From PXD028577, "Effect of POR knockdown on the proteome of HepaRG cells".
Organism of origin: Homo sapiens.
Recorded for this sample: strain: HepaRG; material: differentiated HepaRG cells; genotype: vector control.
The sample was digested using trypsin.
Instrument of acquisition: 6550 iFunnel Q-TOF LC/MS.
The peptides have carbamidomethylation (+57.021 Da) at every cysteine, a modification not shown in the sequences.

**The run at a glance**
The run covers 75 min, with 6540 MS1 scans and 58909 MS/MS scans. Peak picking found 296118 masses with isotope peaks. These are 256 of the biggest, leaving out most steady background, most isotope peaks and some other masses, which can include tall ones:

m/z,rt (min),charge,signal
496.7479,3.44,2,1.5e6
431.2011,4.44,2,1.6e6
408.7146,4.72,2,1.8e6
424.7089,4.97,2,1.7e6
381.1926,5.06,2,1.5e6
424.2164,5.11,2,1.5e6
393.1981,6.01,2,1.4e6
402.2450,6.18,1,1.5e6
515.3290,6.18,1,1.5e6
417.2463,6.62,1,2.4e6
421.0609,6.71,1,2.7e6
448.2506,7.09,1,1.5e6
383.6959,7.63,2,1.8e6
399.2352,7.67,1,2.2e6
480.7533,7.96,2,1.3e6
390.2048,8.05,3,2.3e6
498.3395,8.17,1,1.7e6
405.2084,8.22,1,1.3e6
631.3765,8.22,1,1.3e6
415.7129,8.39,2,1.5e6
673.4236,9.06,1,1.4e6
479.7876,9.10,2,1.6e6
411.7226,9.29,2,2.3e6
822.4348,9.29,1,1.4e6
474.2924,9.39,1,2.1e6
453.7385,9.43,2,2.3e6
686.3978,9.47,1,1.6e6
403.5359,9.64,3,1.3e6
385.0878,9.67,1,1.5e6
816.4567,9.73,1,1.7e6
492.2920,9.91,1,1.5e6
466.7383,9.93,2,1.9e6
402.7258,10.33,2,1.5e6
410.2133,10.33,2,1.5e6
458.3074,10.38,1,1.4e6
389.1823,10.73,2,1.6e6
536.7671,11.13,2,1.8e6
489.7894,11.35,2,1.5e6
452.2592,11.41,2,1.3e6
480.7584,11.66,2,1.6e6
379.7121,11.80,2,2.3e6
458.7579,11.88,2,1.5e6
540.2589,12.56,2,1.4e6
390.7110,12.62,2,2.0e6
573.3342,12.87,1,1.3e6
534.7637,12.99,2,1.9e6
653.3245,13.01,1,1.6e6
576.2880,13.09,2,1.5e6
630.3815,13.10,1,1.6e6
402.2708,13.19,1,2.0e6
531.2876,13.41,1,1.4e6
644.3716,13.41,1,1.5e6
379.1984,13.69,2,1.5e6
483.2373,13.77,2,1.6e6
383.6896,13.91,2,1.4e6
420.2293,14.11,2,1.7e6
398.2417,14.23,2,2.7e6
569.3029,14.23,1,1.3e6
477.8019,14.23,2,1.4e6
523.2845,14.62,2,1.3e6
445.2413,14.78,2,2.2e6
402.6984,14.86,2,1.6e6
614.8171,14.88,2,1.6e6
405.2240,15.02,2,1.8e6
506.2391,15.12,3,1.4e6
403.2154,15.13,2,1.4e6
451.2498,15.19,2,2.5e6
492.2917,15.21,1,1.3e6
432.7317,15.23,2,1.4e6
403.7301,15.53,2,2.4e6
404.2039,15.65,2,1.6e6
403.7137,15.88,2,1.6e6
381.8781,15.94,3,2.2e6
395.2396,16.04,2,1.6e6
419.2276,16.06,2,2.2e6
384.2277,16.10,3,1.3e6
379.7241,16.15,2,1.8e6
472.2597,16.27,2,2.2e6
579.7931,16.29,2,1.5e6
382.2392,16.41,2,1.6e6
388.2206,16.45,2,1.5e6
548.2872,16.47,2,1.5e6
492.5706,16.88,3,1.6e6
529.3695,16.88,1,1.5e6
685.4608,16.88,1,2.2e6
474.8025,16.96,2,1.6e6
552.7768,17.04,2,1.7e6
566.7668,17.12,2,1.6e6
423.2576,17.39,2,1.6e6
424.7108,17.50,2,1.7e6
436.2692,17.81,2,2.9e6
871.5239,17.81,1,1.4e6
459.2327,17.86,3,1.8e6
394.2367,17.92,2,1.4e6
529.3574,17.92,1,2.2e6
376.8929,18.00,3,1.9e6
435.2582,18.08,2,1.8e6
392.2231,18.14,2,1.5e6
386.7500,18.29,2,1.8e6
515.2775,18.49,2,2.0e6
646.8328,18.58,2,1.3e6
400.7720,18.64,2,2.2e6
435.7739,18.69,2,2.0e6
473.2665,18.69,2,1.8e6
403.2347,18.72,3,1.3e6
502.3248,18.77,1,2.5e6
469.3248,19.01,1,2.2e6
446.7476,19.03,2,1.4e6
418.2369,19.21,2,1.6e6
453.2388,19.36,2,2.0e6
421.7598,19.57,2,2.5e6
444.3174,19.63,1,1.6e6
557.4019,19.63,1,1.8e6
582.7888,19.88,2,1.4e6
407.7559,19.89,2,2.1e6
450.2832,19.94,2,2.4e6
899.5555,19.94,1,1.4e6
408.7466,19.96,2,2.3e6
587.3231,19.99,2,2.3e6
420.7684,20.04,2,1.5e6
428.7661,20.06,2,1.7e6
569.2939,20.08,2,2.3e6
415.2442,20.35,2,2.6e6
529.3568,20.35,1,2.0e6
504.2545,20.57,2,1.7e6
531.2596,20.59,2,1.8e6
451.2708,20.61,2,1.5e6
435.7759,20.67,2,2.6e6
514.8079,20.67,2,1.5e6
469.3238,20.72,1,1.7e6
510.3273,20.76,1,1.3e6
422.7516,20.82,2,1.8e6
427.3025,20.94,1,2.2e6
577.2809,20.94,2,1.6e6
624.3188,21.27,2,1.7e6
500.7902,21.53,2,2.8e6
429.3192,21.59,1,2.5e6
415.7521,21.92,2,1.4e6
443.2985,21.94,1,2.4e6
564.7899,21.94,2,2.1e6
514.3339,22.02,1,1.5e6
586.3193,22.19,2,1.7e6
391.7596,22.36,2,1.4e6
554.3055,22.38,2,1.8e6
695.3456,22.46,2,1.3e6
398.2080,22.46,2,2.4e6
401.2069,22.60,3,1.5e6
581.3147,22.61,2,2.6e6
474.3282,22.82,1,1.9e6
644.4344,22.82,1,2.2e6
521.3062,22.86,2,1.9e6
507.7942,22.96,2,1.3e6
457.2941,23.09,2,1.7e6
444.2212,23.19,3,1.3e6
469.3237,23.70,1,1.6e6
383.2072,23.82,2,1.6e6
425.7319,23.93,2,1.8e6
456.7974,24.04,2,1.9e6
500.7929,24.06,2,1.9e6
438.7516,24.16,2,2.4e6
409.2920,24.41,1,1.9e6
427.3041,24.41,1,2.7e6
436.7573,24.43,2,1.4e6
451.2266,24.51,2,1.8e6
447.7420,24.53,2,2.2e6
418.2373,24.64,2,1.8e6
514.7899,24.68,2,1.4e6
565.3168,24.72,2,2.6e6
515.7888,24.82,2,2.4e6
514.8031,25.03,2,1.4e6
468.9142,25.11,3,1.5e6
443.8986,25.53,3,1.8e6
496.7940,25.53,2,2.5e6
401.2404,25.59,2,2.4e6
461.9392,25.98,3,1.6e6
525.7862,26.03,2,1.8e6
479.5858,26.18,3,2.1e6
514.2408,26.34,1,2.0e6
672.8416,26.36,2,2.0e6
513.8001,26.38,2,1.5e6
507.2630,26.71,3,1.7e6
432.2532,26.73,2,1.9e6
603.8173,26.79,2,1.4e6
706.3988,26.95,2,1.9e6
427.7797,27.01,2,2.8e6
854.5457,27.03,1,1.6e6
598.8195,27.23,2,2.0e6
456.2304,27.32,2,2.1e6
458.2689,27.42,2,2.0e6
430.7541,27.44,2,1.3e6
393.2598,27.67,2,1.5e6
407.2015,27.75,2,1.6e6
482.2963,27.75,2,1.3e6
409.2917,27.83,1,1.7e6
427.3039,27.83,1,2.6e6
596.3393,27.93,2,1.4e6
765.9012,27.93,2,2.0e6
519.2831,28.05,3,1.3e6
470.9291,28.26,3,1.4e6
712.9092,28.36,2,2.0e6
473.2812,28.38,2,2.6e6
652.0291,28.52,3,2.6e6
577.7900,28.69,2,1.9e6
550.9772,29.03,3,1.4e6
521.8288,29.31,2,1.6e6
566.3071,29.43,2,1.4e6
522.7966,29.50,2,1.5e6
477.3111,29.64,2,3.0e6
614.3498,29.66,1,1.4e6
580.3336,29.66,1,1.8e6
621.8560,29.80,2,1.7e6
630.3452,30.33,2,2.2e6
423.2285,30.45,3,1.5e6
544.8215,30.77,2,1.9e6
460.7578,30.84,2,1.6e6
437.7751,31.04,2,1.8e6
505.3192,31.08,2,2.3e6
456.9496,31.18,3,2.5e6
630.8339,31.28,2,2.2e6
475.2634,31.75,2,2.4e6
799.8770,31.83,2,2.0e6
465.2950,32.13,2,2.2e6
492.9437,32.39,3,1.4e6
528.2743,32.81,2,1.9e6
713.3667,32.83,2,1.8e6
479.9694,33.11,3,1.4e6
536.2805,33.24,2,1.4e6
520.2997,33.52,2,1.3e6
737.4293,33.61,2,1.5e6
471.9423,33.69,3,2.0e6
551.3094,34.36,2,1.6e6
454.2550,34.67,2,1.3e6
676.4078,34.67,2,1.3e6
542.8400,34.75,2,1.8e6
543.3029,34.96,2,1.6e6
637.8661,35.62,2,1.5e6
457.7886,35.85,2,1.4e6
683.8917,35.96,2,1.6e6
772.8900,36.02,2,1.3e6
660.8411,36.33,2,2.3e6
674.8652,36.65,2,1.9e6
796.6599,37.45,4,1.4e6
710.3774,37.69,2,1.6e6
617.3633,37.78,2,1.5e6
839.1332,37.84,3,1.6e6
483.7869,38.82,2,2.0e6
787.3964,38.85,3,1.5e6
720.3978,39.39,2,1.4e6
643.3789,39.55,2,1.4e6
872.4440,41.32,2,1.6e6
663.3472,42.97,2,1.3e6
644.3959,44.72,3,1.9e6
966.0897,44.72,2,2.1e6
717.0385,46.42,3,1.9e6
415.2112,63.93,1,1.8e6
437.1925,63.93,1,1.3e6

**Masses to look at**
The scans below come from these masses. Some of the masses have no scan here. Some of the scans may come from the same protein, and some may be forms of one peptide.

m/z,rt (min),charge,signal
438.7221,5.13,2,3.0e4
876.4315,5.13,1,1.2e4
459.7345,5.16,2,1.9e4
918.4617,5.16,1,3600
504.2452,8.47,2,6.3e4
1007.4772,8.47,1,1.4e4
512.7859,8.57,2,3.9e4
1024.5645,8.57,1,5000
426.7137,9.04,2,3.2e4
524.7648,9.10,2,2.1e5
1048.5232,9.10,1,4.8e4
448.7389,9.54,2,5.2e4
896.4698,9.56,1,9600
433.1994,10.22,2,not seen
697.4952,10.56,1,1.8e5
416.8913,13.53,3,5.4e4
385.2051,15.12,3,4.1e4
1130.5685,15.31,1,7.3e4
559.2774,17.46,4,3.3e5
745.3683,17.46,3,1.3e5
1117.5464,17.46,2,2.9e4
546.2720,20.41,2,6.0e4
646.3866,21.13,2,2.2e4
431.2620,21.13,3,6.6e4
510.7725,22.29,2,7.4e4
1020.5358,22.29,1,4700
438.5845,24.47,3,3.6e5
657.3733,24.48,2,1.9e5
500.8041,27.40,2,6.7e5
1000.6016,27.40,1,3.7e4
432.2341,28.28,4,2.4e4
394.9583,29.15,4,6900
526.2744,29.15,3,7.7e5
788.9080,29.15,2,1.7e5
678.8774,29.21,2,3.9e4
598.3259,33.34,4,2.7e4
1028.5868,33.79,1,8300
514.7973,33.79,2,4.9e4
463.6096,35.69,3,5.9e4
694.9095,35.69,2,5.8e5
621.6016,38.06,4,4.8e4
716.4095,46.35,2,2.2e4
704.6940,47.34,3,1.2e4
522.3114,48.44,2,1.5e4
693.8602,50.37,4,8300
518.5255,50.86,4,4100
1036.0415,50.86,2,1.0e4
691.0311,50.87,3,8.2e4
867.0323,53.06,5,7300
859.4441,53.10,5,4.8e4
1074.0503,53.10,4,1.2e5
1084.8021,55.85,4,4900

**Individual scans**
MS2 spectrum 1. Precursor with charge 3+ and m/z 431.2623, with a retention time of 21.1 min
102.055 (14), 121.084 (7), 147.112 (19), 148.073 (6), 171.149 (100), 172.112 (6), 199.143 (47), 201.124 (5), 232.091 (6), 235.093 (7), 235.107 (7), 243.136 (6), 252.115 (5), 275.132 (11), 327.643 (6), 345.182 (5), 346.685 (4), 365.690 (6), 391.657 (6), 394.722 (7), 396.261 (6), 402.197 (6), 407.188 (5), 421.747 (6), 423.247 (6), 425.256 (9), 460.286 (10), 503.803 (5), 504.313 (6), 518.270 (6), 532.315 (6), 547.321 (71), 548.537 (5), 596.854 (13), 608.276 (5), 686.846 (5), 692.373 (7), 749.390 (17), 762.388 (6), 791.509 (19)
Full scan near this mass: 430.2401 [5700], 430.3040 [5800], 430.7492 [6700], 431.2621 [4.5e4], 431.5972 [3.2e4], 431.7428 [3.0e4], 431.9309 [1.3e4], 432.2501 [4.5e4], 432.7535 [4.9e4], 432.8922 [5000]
Assignments: 147.112 = y1 +K, 791.509 = y7, 396.261 = y7++, 460.286 = y9++ +GA, 503.803 = y10++ +S, 547.321 = y11++ +S, 596.854 = y12++ +V, 199.143 = b2 +VV, 171.149 = a2, 425.256 = parent-H2O+++, 232.091 = int(SSG)
Top candidate: VVSSGAPHAILLK (0.99)

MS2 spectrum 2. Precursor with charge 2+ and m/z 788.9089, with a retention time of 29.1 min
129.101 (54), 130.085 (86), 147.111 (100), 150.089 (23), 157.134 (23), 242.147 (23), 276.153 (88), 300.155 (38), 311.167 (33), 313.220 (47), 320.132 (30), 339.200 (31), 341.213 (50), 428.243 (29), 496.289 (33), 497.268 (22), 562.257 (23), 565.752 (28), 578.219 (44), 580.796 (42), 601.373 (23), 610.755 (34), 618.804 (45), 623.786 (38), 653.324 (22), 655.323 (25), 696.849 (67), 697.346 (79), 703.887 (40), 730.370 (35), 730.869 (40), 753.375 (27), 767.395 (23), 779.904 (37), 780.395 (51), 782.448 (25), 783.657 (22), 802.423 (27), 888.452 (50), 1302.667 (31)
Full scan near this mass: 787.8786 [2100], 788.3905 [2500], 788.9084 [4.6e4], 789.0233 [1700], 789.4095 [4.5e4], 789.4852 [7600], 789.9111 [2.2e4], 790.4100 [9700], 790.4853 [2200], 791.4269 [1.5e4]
Assignments: 147.111 = y1 +K, 276.153 = y2 +E, 888.452 = y7, 618.804 = y10++ +SNF, 696.849 = y12++ +GV, 753.375 = y13++ +L, 242.147 = b3 +ALG, 341.213 = b4 +V, 428.243 = b5 +S, 129.101 = y1-H2O, 130.085 = y1-NH3, 157.134 = a2, 313.220 = a4, 779.904 = parent-H2O++, 780.395 = parent-NH3++, 697.346 = y12++ isotope
Top candidate: ALGVSNFSHFQIEK (0.99)

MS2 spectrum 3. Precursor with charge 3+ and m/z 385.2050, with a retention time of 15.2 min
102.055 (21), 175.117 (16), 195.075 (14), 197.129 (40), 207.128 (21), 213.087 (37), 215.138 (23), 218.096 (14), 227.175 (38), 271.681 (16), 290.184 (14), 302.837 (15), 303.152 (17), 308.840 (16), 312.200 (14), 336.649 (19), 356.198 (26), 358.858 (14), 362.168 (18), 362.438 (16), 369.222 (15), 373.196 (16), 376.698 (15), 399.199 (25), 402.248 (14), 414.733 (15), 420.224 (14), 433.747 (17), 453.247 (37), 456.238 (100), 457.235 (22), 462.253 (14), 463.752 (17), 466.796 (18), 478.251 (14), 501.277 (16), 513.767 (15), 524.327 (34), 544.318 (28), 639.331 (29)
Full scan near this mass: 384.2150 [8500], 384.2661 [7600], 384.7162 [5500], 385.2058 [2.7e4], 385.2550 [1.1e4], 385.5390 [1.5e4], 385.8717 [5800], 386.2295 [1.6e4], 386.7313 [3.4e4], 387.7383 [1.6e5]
Assignments: 175.117 = y1 +R, 524.327 = y4 +LHV, 312.200 = y5++ +V, 369.222 = y6++ +N, 433.747 = y7++ +E, 462.253 = y8++ +G, 453.247 = y8-H2O++, 213.087 = b2-H2O, 102.055 = a1
Top candidate: ETGENVLHVR (0.99)

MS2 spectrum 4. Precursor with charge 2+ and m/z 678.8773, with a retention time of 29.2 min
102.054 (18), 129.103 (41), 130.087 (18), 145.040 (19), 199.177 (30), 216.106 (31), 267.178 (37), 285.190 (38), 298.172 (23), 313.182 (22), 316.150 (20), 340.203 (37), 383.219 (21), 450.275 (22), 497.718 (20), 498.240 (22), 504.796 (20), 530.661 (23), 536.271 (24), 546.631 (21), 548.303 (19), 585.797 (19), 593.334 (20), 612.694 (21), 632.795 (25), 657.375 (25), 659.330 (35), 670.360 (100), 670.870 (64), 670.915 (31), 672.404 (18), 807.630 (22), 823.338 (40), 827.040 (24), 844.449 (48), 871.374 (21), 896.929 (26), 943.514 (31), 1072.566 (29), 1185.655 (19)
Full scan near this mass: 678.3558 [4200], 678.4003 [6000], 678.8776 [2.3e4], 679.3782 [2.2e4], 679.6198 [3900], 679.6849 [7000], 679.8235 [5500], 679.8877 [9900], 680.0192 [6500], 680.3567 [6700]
Assignments: 844.449 = y7, 943.514 = y8 +V, 1072.566 = y9 +E, 1185.655 = y10 +L, 593.334 = y10++, 285.190 = b2 +K(carb)L, 267.178 = b2-H2O, 670.360 = parent-NH3++, 102.054 = immonium E
Top candidate: K(carb)LEVNEAELLR (0.30)

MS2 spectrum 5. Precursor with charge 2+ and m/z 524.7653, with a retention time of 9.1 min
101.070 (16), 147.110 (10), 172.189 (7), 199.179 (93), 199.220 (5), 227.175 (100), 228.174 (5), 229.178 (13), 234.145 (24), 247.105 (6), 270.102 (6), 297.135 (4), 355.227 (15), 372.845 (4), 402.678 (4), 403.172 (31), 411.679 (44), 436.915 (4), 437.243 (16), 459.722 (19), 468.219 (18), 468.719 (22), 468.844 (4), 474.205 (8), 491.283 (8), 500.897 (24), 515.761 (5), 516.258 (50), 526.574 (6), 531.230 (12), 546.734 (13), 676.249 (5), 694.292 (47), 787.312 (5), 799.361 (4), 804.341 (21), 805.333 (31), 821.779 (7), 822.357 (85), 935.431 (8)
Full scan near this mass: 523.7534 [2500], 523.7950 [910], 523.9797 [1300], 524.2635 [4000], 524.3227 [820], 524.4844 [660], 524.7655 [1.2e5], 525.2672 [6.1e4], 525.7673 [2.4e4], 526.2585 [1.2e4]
Assignments: 147.110 = y1 +K, 234.145 = y2 +S, 531.230 = y4 +CH, 694.292 = y5 +Y, 822.357 = y6 +Q, 411.679 = y6++, 935.431 = y7 +I, 468.219 = y7++, 227.175 = b2 +LI, 355.227 = b3 +Q, 804.341 = y6-H2O, 805.333 = y6-NH3, 402.678 = y6-H2O++, 403.172 = y6-NH3++, 199.179 = a2, 515.761 = parent-H2O++, 516.258 = parent-NH3++, 101.070 = immonium Q
Top candidate: LIQYCHSK (0.99)

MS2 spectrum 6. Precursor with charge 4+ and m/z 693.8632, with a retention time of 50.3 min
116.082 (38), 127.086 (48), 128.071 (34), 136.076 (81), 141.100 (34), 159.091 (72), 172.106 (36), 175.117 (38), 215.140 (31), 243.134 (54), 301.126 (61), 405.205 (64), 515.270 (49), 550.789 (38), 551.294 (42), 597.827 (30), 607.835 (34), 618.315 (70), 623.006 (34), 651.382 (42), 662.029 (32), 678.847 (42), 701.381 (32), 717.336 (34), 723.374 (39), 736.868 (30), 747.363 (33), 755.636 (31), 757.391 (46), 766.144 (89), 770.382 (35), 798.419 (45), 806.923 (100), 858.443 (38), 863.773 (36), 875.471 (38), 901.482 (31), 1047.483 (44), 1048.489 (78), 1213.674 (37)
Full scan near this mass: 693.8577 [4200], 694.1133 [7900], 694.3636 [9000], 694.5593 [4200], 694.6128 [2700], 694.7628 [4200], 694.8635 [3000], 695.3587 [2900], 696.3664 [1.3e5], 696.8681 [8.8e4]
Assignments: 175.117 = y1 +R, 405.205 = y3 +TE, 618.315 = y5 +NV, 747.363 = y6 +E, 1047.483 = y8 +NW, 858.443 = b7, 515.270 = b8++ +K(carb), 550.789 = b9++ +A, 1213.674 = b10 +I, 757.391 = b12++ +WN, 806.923 = b13++ +V, 798.419 = b13-NH3++, 301.126 = int(WN), 136.076 = immonium Y, 159.091 = immonium W, 551.294 = b9++ isotope
Top candidate: NVRPDYLK(carb)AIWNVINWENVTER (0.70); or (carb)-NVRPDYLKAIWNVINWENVTER (0.20)

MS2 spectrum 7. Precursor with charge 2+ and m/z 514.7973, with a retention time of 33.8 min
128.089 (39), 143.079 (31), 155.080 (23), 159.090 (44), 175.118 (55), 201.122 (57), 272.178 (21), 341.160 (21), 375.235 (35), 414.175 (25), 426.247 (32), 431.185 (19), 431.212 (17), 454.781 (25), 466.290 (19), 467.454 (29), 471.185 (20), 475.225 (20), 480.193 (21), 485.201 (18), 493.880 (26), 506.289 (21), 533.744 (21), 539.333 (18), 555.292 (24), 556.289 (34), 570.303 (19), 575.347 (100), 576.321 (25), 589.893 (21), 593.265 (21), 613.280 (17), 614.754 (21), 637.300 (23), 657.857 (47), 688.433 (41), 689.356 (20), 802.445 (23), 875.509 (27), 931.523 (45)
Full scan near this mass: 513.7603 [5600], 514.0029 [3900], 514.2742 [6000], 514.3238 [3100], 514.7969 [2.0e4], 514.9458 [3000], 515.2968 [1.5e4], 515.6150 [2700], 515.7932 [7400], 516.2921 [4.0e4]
Assignments: 175.118 = y1 +R, 375.235 = y3 +SL, 575.347 = y5 +TV, 688.433 = y6 +L, 931.523 = y8 +GW, 155.080 = b2 +PG, 341.160 = b3 +W, 555.292 = b5 +LT, 506.289 = parent-NH3++, 159.090 = immonium W
Top candidate: PGWLTVSLR (0.99)

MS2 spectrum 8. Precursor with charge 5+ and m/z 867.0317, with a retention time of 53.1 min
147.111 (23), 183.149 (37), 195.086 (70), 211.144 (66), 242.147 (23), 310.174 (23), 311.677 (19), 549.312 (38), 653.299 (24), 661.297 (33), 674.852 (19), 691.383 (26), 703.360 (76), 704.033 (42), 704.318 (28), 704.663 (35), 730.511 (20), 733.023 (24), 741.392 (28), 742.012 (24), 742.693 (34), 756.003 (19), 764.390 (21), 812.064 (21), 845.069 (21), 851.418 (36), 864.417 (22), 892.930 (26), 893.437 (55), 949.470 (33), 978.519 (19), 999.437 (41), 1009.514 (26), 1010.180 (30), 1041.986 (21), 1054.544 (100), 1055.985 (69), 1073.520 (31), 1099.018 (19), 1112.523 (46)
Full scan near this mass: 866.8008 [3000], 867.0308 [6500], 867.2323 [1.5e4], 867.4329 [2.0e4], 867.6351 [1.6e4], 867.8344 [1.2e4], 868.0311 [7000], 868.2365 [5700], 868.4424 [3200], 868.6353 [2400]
Assignments: no assignments
Top candidate: none found

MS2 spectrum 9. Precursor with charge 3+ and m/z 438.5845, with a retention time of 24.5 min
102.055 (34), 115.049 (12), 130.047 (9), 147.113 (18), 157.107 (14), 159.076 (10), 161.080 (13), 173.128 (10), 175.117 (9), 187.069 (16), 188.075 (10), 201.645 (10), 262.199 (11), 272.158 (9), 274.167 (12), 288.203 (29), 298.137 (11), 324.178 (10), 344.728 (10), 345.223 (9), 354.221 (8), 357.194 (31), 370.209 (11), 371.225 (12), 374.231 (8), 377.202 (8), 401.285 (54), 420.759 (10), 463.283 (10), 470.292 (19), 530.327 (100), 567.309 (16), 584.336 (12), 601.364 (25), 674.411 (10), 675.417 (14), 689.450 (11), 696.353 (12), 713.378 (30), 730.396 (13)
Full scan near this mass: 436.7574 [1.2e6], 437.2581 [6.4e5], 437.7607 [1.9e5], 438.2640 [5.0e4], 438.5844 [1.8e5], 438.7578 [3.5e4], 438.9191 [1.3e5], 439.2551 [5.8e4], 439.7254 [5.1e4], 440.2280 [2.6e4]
Assignments: 175.117 = y1 +R, 288.203 = y2 +L, 401.285 = y3 +L, 530.327 = y4 +E, 601.364 = y5 +A, 730.396 = y6 +E, 371.225 = b3 +KLE, 470.292 = b4 +V, 584.336 = b5 +N, 713.378 = b6 +E, 357.194 = b6++, 157.107 = y1-H2O, 567.309 = b5-NH3, 696.353 = b6-NH3, 102.055 = immonium E
Top candidate: KLEVNEAELLR (0.99)

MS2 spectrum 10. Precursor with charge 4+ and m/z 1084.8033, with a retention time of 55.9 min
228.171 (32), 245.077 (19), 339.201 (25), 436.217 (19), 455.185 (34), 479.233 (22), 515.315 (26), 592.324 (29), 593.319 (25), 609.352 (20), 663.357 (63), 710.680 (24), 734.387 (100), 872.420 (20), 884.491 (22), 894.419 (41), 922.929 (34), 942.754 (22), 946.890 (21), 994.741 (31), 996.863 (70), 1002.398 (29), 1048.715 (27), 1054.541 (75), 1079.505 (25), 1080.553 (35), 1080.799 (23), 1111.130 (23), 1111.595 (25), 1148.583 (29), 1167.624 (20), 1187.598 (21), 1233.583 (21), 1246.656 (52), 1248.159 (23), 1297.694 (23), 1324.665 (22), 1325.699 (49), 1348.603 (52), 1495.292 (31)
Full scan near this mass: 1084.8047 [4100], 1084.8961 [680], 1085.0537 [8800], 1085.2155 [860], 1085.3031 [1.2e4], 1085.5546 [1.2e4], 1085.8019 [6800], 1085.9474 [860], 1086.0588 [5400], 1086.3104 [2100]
Assignments: no assignments
Top candidate: unassigned

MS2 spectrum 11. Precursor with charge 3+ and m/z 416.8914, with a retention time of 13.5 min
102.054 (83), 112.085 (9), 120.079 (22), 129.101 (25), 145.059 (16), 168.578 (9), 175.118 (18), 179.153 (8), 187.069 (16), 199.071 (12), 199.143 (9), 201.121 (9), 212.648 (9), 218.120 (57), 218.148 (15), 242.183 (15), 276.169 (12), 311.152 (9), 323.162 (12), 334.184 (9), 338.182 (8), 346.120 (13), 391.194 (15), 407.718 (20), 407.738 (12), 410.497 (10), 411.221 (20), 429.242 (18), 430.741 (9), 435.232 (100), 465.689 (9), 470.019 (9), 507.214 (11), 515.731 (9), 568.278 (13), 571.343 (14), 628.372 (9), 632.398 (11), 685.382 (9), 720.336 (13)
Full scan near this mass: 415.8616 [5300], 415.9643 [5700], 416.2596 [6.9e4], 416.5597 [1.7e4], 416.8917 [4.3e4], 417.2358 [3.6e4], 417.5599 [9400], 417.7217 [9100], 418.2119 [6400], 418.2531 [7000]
Assignments: 175.118 = y1 +R, 338.182 = y2 +Y, 435.232 = y3 +P, 218.120 = y3++, 311.152 = y5++ +GE, 242.183 = b2 +LK, 571.343 = b5 +VTE, 628.372 = b6 +G, 685.382 = b7 +G, 407.718 = b8++ +E, 212.648 = b4-H2O++, 187.069 = int(EG), 201.121 = int(VT), 102.054 = immonium E, 112.085 = immonium R-NH3
Top candidate: LKVTEGGEPYR (0.99)

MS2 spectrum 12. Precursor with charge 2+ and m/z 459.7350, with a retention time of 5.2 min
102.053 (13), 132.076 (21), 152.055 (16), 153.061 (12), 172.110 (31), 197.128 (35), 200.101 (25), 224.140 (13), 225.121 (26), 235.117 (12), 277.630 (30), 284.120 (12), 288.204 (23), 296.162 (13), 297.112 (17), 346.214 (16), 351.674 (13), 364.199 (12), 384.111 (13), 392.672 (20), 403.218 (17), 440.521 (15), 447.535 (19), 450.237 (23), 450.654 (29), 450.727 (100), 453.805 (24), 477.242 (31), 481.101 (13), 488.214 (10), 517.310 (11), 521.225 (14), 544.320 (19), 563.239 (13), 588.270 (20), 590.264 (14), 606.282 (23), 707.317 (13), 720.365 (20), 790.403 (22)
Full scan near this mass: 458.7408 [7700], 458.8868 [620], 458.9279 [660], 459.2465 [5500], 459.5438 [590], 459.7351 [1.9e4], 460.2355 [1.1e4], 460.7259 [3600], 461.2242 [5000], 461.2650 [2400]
Assignments: 477.242 = y4, 606.282 = y5 +E, 790.403 = y7 +AL, 200.101 = b2 +QA, 588.270 = y5-H2O, 351.674 = y6-NH3++, 296.162 = b3-NH3, 172.110 = a2, 450.727 = parent-H2O++
Top candidate: QALENSTR (0.98)

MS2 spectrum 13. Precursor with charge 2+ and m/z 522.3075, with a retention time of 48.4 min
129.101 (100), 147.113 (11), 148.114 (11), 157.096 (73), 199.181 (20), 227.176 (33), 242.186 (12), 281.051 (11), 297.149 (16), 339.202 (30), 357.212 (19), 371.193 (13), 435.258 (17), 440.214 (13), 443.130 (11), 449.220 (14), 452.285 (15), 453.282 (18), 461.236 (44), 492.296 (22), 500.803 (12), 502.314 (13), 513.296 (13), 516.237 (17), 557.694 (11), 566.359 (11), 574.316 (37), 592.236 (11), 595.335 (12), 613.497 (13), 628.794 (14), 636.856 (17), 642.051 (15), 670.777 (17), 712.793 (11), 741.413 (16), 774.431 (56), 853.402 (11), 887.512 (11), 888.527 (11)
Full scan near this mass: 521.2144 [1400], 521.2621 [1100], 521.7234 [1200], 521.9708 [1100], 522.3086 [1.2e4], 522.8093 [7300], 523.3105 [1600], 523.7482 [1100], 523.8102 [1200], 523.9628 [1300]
Assignments: 147.113 = y1 +K, 461.236 = y4 +EGQ, 574.316 = y5 +L, 774.431 = y7 +SL, 887.512 = y8 +L, 157.096 = b1 +(carb)-I, 357.212 = b3 +LS, 435.258 = y8-H2O++, 339.202 = b3-H2O, 452.285 = b4-H2O, 129.101 = a1, 242.186 = a2, 513.296 = parent-H2O++, 199.181 = int(LL-CO), 227.176 = int(LL)
Top candidate: (carb)-ILSLLEGQK (0.90)

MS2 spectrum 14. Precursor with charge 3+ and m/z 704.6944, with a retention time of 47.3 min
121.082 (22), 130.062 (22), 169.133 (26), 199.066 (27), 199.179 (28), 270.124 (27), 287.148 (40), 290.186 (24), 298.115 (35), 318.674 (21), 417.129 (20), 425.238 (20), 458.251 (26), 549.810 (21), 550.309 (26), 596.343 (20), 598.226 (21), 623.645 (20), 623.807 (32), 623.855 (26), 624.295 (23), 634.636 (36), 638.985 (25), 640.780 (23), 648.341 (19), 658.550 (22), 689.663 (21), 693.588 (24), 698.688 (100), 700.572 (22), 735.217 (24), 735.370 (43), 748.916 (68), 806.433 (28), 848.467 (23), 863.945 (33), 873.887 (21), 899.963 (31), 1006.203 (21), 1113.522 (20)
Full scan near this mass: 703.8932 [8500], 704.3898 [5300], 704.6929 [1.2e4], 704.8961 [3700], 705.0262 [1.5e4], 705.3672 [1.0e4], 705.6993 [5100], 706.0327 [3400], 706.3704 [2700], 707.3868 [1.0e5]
Assignments: 648.341 = y5, 735.370 = y6 +S, 848.467 = y7 +I, 549.810 = y9++ +HL, 748.916 = y12++ +WLV, 806.433 = y13++ +D, 863.945 = y14++ +D, 298.115 = b2-NH3, 598.226 = b5-H2O, 623.807 = b10-H2O++, 624.295 = b10-NH3++, 287.148 = a2, 698.688 = parent-H2O+++, 550.309 = y9++ isotope
Top candidate: QWADDWLVHLISPNVYR (0.90)

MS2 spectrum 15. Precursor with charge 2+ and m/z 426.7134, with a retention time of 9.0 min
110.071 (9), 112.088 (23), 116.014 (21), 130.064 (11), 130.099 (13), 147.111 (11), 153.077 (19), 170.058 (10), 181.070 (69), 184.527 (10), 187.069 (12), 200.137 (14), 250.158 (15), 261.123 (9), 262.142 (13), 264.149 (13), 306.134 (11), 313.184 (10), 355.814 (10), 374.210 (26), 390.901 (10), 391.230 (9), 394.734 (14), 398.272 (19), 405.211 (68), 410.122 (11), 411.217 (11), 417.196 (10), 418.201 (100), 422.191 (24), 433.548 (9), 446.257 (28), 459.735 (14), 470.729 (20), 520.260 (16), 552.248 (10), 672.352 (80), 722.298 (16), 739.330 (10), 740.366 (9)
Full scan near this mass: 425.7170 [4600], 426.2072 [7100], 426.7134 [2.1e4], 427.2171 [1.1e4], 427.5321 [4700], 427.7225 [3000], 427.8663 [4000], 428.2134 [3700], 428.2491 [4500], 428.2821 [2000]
Assignments: 147.111 = y1 +K, 262.142 = y2 +D, 446.257 = y4 +LA, 672.352 = y6 +PE, 181.070 = b1 +(carb)-H, 520.260 = b4 +PEL, 153.077 = a1, 418.201 = parent-NH3++, 187.069 = int(AD), 110.071 = immonium H
Top candidate: (carb)-HPELADK (0.90)

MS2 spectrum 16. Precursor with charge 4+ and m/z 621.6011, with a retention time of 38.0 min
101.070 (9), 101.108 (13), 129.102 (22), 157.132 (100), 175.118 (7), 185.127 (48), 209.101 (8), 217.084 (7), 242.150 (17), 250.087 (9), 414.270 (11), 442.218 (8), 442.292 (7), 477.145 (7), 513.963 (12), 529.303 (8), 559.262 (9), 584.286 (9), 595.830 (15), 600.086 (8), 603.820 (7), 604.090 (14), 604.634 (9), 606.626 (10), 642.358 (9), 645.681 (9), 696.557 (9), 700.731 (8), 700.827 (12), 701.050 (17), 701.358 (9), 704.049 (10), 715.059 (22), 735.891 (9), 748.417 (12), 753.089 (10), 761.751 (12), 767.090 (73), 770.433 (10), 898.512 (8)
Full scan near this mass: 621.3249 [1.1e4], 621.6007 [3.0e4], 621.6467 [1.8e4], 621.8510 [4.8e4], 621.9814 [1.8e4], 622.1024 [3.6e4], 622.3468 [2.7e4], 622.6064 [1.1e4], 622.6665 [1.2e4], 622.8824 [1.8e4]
Assignments: no assignments
Top candidate: unidentified

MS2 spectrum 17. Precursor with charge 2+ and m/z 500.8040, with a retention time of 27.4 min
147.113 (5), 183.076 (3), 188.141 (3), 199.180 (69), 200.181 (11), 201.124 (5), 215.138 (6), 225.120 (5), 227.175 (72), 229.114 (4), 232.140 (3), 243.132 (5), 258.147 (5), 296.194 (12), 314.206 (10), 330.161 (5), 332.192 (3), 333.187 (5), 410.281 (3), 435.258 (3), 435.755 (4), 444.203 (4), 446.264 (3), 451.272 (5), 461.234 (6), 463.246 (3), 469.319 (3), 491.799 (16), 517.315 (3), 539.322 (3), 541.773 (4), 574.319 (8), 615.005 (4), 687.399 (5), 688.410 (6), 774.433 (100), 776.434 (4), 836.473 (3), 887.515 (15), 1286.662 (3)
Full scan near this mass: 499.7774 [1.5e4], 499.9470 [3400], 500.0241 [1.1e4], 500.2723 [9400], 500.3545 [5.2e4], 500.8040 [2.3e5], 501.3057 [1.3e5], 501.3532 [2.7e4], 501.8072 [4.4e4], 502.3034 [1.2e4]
Against scan 13, the neutral mass is about 43.01 Da lighter. Recurring here: scan 13's y1, y4, y5, y7 and y8. Moved by the same mass: scan 13's b3 to 314.206.
Assignments: 147.113 = y1 +K, 332.192 = y3 +GQ, 461.234 = y4 +E, 574.319 = y5 +L, 687.399 = y6 +L, 774.433 = y7 +S, 887.515 = y8 +L, 227.175 = b2 +IL, 314.206 = b3 +S, 258.147 = y2-NH3, 444.203 = y4-NH3, 435.258 = y8-H2O++, 296.194 = b3-H2O, 199.180 = a2, 491.799 = parent-H2O++, 201.124 = int(LS), 215.138 = int(LE-CO), 225.120 = int(LE-H2O), 243.132 = int(LE), 200.181 = a2 isotope
Top candidate: ILSLLEGQK (0.99)

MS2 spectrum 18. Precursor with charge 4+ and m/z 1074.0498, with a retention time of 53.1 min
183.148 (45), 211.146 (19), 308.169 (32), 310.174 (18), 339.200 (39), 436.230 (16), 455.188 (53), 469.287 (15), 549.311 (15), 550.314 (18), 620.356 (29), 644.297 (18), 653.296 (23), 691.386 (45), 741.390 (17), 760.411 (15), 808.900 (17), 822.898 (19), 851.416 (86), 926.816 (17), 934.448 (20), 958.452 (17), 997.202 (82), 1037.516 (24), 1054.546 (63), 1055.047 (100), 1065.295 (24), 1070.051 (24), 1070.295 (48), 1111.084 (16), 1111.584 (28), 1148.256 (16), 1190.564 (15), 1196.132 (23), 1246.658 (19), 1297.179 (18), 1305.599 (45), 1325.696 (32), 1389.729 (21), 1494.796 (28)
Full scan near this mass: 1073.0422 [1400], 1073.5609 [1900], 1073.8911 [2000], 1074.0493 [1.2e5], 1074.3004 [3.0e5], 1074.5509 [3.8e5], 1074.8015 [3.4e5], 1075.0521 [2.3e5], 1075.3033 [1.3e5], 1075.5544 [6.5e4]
Assignments: 310.174 = y2 +YK, 1054.546 = y17++, 1111.084 = y18++ +I, 1196.132 = y20++ +GL, 1246.658 = y21++ +T, 1297.179 = y22++ +T, 1325.696 = y23++ +G, 1389.729 = y24++ +Q, 926.816 = y24+++, 1494.796 = y26++ +PL, 1148.256 = y30+++, 308.169 = b3 +GHL, 436.230 = b4 +Q, 549.311 = b5 +I, 620.356 = b6 +A, 691.386 = b7 +A, 851.416 = b8 +C, 1190.564 = b11 +PNQ, 1305.599 = b12 +D, 653.296 = b12++, 644.297 = b12-H2O++, 339.200 = int(PLQ), 455.188 = int(PNQD), 1055.047 = y17++ isotope, 1111.584 = y18++ isotope
Top candidate: GHLQIAACPNQDPLQGTTGLIPLLGIDVWEHAYYLQYK (0.90)

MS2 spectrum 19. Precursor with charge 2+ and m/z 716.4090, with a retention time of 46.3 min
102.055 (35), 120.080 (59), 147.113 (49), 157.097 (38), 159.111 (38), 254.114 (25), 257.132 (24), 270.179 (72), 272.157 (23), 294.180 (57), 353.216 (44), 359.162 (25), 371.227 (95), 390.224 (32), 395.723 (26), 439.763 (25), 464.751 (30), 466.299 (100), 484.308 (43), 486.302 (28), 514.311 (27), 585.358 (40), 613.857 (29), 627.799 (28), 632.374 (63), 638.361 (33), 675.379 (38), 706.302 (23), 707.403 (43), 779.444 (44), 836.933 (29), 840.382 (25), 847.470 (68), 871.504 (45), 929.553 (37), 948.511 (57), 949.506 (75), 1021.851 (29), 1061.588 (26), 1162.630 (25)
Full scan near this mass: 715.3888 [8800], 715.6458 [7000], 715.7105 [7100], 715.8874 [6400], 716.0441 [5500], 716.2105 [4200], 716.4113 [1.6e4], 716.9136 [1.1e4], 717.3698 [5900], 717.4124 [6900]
Assignments: 147.113 = y1 +K, 294.180 = y2 +F, 395.723 = y7++, 847.470 = y8 +G, 948.511 = y9 +T, 1061.588 = y10 +L, 1162.630 = y11 +T, 638.361 = y12++ +I, 157.097 = b1 +(carb)-I, 270.179 = b2 +I, 371.227 = b3 +T, 484.308 = b4 +L, 585.358 = b5 +T, 675.379 = y6-H2O, 353.216 = b3-H2O, 466.299 = b4-H2O, 707.403 = parent-H2O++, 272.157 = int(LTG), 120.080 = immonium F
Top candidate: (carb)-IITLTGPTNAIFK (0.90)

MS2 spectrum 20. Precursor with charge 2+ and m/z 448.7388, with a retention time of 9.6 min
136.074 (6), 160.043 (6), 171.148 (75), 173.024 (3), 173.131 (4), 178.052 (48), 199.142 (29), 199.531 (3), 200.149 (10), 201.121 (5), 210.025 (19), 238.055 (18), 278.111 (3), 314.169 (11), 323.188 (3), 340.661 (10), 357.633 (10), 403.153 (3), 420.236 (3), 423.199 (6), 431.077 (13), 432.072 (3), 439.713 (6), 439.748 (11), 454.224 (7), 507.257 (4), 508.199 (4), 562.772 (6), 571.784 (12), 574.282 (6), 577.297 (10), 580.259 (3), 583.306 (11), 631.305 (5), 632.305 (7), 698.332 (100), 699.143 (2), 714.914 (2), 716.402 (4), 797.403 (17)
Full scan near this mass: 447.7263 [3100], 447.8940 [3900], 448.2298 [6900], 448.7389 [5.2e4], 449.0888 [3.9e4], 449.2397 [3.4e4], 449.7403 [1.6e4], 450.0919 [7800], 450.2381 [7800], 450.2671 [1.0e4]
Assignments: 583.306 = y5, 698.332 = y6 +D, 797.403 = y7 +V, 199.142 = b2 +VV, 314.169 = b3 +D, 201.121 = y2-NH3, 340.661 = y6-H2O++, 171.148 = a2, 136.074 = immonium Y
Top candidate: VVDYTTAK (0.90)

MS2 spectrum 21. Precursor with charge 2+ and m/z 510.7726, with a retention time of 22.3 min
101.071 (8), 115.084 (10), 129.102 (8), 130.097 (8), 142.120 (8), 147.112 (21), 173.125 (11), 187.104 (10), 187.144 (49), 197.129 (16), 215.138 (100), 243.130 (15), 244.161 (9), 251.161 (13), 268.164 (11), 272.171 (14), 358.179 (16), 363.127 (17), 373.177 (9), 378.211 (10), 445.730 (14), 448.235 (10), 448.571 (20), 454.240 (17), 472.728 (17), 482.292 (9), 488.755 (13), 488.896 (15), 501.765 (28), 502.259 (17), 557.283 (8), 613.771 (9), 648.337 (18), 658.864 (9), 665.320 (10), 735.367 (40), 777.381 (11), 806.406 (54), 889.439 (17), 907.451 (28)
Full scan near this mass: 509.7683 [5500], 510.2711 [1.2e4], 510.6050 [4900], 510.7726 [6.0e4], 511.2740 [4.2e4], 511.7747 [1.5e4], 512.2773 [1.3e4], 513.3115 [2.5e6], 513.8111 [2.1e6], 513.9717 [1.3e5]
Assignments: 147.112 = y1 +K, 648.337 = y5, 735.367 = y6 +S, 806.406 = y7 +A, 907.451 = y8 +T, 215.138 = b2 +IT, 129.102 = y1-H2O, 889.439 = y8-H2O, 197.129 = b2-H2O, 268.164 = b3-H2O, 187.144 = a2, 501.765 = parent-H2O++, 502.259 = parent-NH3++
Top candidate: ITASLCDLK (0.99)

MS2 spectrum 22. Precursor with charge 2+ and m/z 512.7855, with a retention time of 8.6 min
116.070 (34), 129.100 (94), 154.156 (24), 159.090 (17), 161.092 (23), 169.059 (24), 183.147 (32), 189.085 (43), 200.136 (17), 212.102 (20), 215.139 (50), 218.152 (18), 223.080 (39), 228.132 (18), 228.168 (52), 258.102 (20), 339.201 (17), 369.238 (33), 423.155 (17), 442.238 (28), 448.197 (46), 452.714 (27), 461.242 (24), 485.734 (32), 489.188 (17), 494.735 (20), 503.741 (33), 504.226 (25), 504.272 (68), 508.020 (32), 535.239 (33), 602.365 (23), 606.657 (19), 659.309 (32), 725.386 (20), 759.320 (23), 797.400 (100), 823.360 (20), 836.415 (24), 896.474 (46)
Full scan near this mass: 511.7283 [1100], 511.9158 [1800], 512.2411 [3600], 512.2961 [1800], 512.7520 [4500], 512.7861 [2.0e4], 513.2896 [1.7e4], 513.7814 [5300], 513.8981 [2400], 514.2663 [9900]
Assignments: 218.152 = y2 +AK, 797.400 = y7, 896.474 = y8 +V, 228.168 = b2 +KV, 129.100 = y1-H2O, 504.272 = parent-NH3++
Top candidate: KVVDYTTAK (0.90)

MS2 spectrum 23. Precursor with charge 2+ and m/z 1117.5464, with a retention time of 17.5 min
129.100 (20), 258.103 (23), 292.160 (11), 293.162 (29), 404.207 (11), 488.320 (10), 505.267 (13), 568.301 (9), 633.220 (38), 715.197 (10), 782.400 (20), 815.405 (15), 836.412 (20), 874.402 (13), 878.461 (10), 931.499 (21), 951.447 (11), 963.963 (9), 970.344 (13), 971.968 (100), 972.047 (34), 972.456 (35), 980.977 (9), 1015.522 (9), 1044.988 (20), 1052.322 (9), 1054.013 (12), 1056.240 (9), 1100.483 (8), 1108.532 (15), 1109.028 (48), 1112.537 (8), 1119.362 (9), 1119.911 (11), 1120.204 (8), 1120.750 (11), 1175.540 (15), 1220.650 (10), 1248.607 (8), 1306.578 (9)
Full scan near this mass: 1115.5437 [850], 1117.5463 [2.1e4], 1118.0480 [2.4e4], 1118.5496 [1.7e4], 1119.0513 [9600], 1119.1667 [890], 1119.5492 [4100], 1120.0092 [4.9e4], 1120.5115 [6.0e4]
Assignments: 404.207 = y3 +QEK, 505.267 = y4 +T, 878.461 = y7 +PYL, 1015.522 = y8 +H, 1175.540 = y9 +C, 971.968 = y16++, 292.160 = b2 +YK, 1108.532 = parent-H2O++, 1109.028 = parent-NH3++
Top candidate: YKPVTNQVECHPYLTQEK (0.90)

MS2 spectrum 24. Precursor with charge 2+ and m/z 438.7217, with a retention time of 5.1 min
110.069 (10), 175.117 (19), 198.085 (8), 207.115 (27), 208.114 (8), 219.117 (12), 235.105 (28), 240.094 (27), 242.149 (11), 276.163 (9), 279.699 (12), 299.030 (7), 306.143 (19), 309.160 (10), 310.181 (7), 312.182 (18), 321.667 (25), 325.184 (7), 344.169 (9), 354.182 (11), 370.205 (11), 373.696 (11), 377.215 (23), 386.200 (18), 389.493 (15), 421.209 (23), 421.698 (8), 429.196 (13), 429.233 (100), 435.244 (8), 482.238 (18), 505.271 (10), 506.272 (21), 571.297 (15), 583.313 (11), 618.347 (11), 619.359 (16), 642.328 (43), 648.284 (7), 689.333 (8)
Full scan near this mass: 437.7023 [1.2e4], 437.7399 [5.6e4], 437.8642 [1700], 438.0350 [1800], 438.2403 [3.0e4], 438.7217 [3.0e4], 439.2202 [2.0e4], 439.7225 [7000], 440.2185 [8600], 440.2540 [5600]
Assignments: 175.117 = y1 +R, 312.182 = y2 +H, 571.297 = y5 +TAS, 642.328 = y6 +A, 321.667 = y6++, 235.105 = b2 +SF, 306.143 = b3 +A, 386.200 = y7-H2O++, 207.115 = a2, 110.069 = immonium H
Top candidate: SFATASHR (0.98)

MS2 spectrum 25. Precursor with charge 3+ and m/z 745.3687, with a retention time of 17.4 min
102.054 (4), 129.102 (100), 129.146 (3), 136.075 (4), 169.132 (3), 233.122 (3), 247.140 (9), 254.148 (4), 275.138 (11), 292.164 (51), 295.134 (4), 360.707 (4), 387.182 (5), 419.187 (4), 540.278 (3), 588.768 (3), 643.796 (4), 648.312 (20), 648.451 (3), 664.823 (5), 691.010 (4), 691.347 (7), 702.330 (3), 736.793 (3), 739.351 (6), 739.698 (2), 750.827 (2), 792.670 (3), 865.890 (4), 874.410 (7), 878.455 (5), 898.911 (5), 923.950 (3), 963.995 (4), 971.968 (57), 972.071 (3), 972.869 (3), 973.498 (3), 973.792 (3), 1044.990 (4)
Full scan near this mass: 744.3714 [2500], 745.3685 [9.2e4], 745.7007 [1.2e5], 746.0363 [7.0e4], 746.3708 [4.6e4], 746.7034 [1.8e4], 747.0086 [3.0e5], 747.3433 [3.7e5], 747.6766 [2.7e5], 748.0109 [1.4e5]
Same neutral mass as scan 23, at another charge and at about the same time. Shared peaks include scan 23's b2, y7 and y16++.
Assignments: 878.455 = y7, 702.330 = y11++, 971.968 = y16++, 648.312 = y16+++, 691.010 = y17+++ +K, 292.164 = b2 +YK, 129.102 = y1-H2O, 387.182 = y3-NH3, 643.796 = y10-H2O++, 275.138 = b2-NH3, 739.351 = parent-H2O+++, 739.698 = parent-NH3+++, 540.278 = int(PVTNQ), 102.054 = immonium E, 136.075 = immonium Y, 691.347 = y17+++ isotope
Top candidate: YKPVTNQVECHPYLTQEK (0.60)

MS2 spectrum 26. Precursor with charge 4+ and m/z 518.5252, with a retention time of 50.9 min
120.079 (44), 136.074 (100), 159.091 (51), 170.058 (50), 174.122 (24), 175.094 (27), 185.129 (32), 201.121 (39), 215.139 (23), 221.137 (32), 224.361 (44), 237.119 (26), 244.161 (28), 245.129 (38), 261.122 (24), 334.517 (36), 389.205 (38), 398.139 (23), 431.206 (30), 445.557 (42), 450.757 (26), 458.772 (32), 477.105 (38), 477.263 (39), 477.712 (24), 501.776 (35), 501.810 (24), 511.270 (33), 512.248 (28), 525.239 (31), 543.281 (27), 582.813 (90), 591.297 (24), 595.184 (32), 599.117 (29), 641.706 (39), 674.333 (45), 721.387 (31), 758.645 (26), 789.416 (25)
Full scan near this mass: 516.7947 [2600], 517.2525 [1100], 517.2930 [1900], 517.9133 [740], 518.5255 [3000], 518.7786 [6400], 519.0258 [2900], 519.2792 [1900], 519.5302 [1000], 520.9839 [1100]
Assignments: 511.270 = y4, 674.333 = y5 +Y, 450.757 = y7++ +LL, 334.517 = y8+++ +T, 582.813 = y9++ +Y, 477.263 = b4, 721.387 = b6 +PF, 431.206 = int(PFW), 120.079 = immonium F, 136.074 = immonium Y, 159.091 = immonium W
Top candidate: YSLLPFWYTLLYQAHR (0.90)

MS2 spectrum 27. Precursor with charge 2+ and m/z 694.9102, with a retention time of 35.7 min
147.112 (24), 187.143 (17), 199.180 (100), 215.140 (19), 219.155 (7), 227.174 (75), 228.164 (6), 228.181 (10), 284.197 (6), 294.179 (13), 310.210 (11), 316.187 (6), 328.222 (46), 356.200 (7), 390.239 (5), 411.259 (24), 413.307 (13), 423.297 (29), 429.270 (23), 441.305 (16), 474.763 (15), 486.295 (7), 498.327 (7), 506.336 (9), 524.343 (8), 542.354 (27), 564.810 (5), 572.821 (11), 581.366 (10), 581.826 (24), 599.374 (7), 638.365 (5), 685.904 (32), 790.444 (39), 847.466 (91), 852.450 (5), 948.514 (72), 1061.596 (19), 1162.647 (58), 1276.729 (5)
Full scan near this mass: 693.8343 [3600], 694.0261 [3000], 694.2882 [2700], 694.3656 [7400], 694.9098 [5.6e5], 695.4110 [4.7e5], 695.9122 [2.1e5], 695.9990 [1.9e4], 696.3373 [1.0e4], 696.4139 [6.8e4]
Relative to scan 19, the neutral mass is about 43.00 Da lighter. The peaks in common include scan 19's y1, y2, y8, y9, y10, y11 and y12++. Moved by the same mass: that scan's b2 to 227.174, b3 to 328.222, b4 to 441.305, b5 to 542.354.
Assignments: 147.112 = y1 +K, 294.179 = y2 +F, 790.444 = y7, 847.466 = y8 +G, 948.514 = y9 +T, 474.763 = y9++, 1061.596 = y10 +L, 1162.647 = y11 +T, 581.826 = y11++, 638.365 = y12++ +I, 227.174 = b2 +II, 328.222 = b3 +T, 441.305 = b4 +L, 542.354 = b5 +T, 599.374 = b6 +G, 390.239 = y3-NH3, 572.821 = y11-H2O++, 310.210 = b3-H2O, 423.297 = b4-H2O, 524.343 = b5-H2O, 581.366 = b6-H2O, 199.180 = a2, 685.904 = parent-H2O++, 187.143 = int(IT-CO), 215.140 = int(IT), 316.187 = int(TLT), 429.270 = int(ITLT)
Top candidate: IITLTGPTNAIFK (0.99)

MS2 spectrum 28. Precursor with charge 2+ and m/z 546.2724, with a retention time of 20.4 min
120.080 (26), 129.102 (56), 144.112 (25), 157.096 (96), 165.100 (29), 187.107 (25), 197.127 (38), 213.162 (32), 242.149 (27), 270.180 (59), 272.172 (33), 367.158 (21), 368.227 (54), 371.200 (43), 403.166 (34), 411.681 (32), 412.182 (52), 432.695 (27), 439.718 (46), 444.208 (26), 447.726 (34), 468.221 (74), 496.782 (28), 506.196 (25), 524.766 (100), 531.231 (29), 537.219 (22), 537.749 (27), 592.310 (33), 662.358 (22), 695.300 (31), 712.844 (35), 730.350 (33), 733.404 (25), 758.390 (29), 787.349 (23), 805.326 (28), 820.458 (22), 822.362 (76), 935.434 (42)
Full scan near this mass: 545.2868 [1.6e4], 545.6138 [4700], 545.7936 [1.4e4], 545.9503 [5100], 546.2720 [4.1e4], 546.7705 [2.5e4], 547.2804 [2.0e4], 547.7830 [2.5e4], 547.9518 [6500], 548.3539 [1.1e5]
Relative to scan 5, this peptide measures about 43.01 Da heavier. Recurring here: that scan's y4, y6++, y7 and y7++.
Assignments: 371.200 = y3 +HSK, 531.231 = y4 +C, 411.681 = y6++ +QY, 935.434 = y7 +I, 468.221 = y7++, 157.096 = b1 +(carb)-L, 270.180 = b2 +I, 805.326 = y6-NH3, 403.166 = y6-NH3++, 129.102 = a1, 537.749 = parent-NH3++
Top candidate: (carb)-LIQYCHSK (0.75)

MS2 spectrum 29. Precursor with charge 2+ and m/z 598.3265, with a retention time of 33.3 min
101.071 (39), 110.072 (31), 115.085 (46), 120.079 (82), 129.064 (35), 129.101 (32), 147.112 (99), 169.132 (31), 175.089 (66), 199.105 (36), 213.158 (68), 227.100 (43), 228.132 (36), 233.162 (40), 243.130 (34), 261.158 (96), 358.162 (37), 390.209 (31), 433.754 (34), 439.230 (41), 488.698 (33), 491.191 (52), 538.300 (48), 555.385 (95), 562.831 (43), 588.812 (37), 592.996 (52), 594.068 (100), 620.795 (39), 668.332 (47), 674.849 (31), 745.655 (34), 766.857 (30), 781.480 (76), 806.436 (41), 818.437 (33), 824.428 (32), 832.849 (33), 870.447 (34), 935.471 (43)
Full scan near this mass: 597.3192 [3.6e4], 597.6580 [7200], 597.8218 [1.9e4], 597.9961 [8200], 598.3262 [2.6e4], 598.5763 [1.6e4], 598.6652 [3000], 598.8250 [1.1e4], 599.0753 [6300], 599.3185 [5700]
Assignments: no assignments
Top candidate: no confident match

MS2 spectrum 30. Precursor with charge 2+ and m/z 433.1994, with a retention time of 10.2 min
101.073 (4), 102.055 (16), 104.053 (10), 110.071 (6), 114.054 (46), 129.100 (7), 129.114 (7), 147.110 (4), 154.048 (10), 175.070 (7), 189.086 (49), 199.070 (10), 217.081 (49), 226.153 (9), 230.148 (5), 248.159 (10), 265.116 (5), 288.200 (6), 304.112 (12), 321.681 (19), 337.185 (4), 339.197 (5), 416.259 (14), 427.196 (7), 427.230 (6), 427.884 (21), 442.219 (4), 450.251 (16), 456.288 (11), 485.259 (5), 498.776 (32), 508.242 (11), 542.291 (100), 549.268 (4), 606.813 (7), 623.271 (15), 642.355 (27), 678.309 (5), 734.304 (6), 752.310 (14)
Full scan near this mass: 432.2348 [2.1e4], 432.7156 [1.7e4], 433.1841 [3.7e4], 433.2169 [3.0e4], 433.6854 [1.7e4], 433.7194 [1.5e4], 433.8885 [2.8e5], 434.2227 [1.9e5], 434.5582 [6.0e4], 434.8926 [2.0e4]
Assignments: 147.110 = y1 +K
Top candidate: TATDDTGGK (0.20); or TSSGGGGGTGK (0.15)

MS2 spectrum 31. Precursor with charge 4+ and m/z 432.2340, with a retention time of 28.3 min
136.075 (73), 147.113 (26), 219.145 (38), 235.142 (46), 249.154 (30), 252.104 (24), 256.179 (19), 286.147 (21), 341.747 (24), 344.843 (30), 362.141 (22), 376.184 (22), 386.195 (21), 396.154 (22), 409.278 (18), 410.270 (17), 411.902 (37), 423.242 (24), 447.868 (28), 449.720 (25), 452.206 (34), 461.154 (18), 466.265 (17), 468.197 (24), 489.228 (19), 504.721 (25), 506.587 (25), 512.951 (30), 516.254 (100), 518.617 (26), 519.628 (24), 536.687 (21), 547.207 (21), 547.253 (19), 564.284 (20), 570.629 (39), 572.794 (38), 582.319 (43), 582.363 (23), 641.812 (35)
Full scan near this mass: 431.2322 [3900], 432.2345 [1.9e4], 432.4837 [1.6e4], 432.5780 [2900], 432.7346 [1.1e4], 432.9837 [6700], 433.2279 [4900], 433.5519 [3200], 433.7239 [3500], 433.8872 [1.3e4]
Assignments: no assignments
Top candidate: unknown

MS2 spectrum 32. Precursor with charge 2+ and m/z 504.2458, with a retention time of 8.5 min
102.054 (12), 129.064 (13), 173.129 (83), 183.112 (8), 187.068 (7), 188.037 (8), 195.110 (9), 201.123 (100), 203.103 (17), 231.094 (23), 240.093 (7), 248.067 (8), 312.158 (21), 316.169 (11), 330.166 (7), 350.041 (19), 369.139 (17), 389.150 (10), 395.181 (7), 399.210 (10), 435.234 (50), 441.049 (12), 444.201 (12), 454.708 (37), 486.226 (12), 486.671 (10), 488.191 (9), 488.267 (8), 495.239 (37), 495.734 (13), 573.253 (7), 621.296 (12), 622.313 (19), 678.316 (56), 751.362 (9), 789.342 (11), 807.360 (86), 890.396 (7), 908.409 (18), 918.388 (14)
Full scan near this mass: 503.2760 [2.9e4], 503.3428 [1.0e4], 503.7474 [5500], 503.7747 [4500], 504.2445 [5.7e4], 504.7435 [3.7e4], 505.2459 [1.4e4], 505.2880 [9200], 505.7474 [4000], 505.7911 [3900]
Against scan 11, this peptide measures about 241.18 Da lighter. Shared peaks include that scan's y3. Shifted by that mass: scan 11's b5 to 330.166 (b3 here), b7 to 444.201 (b5 here).
Assignments: 435.234 = y3 +PYR, 621.296 = y5 +GE, 678.316 = y6 +G, 807.360 = y7 +E, 908.409 = y8 +T, 454.708 = y8++, 201.123 = b2 +VT, 330.166 = b3 +E, 444.201 = b5 +GG, 573.253 = b6 +E, 789.342 = y7-H2O, 395.181 = y7-H2O++, 890.396 = y8-H2O, 183.112 = b2-H2O, 312.158 = b3-H2O, 173.129 = a2, 495.239 = parent-H2O++, 495.734 = parent-NH3++, 102.054 = immonium E
Top candidate: VTEGGEPYR (0.90)

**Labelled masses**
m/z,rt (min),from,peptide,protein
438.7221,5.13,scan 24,SFATASHR,BCLAF1
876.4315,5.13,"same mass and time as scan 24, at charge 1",SFATASHR,BCLAF1
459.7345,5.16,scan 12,QALENSTR,CLMN
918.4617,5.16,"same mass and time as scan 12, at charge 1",QALENSTR,CLMN
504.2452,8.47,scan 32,VTEGGEPYR,GANAB
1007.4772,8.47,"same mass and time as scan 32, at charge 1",VTEGGEPYR,GANAB
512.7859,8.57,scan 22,KVVDYTTAK,RAB1A
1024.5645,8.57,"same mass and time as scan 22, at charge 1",KVVDYTTAK,RAB1A
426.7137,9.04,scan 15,(carb)-HPELADK,RPS10 (or a close relative)
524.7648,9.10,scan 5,LIQYCHSK,AKR1B10 (or a close relative)
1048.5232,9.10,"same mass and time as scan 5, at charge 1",LIQYCHSK,AKR1B10 (or a close relative)
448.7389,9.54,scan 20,VVDYTTAK,RAB1A
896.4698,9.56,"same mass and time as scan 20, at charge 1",VVDYTTAK,RAB1A
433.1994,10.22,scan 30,TATDDTGGK (only a guess),-
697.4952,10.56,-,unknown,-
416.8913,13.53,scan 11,LKVTEGGEPYR,GANAB
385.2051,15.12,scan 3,ETGENVLHVR,GNE
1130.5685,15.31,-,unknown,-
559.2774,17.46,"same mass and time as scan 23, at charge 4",YKPVTNQVECHPYLTQEK,AKR1B10 (or a close relative)
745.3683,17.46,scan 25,YKPVTNQVECHPYLTQEK (uncertain),"AKR1B10 (or a close relative), if the peptide is right"
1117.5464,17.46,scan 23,YKPVTNQVECHPYLTQEK,AKR1B10 (or a close relative)
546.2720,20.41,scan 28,(carb)-LIQYCHSK (uncertain),"AKR1B10 (or a close relative), if the peptide is right"
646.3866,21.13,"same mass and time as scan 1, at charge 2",VVSSGAPHAILLK,RETSAT
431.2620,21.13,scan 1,VVSSGAPHAILLK,RETSAT
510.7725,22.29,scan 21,ITASLCDLK,HMGCS1
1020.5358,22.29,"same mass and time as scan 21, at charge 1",ITASLCDLK,HMGCS1
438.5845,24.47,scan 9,KLEVNEAELLR,CAVIN1
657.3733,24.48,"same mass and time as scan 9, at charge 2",KLEVNEAELLR,CAVIN1
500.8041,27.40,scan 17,ILSLLEGQK,ALDH3A2
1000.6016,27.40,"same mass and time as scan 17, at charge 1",ILSLLEGQK,ALDH3A2
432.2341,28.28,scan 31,unknown,-
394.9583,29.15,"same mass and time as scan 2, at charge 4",ALGVSNFSHFQIEK,AKR1B10
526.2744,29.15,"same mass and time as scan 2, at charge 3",ALGVSNFSHFQIEK,AKR1B10
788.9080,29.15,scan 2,ALGVSNFSHFQIEK,AKR1B10
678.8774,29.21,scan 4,K(carb)LEVNEAELLR (only a guess),"CAVIN1, if the peptide is right"
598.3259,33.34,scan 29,unknown,-
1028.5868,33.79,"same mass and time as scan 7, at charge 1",PGWLTVSLR,DHCR24
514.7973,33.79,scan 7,PGWLTVSLR,DHCR24
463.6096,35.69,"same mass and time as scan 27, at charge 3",IITLTGPTNAIFK,PCBP1
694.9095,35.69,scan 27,IITLTGPTNAIFK,PCBP1
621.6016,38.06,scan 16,unknown,-
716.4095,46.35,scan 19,(carb)-IITLTGPTNAIFK,PCBP1
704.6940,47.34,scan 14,QWADDWLVHLISPNVYR,PTGES2
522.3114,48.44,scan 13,(carb)-ILSLLEGQK,ALDH3A2
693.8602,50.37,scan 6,NVRPDYLK(carb)AIWNVINWENVTER (site uncertain),SOD2
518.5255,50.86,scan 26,YSLLPFWYTLLYQAHR,GANAB
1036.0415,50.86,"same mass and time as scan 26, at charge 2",YSLLPFWYTLLYQAHR,GANAB
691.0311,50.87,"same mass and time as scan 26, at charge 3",YSLLPFWYTLLYQAHR,GANAB
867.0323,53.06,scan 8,unknown,-
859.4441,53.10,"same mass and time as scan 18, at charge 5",GHLQIAACPNQDPLQGTTGLIPLLGIDVWEHAYYLQYK,SOD2
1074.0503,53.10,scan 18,GHLQIAACPNQDPLQGTTGLIPLLGIDVWEHAYYLQYK,SOD2
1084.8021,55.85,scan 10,unknown,-

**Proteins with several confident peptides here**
- Scans 2, 5 and 23: 3 peptides of Aldo-keto reductase family 1 member B10 (AKR1B10, O60218). These scans cover residues 156-169 and 178-203 of its 316 residues. 2 of the peptides could also come from a close relative. Scans 25 and 28 may belong here too.
- Scans 6 and 18: 2 peptides of Superoxide dismutase [Mn], mitochondrial (SOD2, P04179). These scans cover residues 157-216 of its 222 residues.
- Scans 11, 26 and 32: 3 peptides of Neutral alpha-glucosidase AB (GANAB, Q14697). These scans cover residues 268-278 and 705-720 of its 944 residues.
- Scans 20 and 22: 2 peptides of Ras-related protein Rab-1A (RAB1A, P62820). These scans cover residues 132-140 of its 205 residues.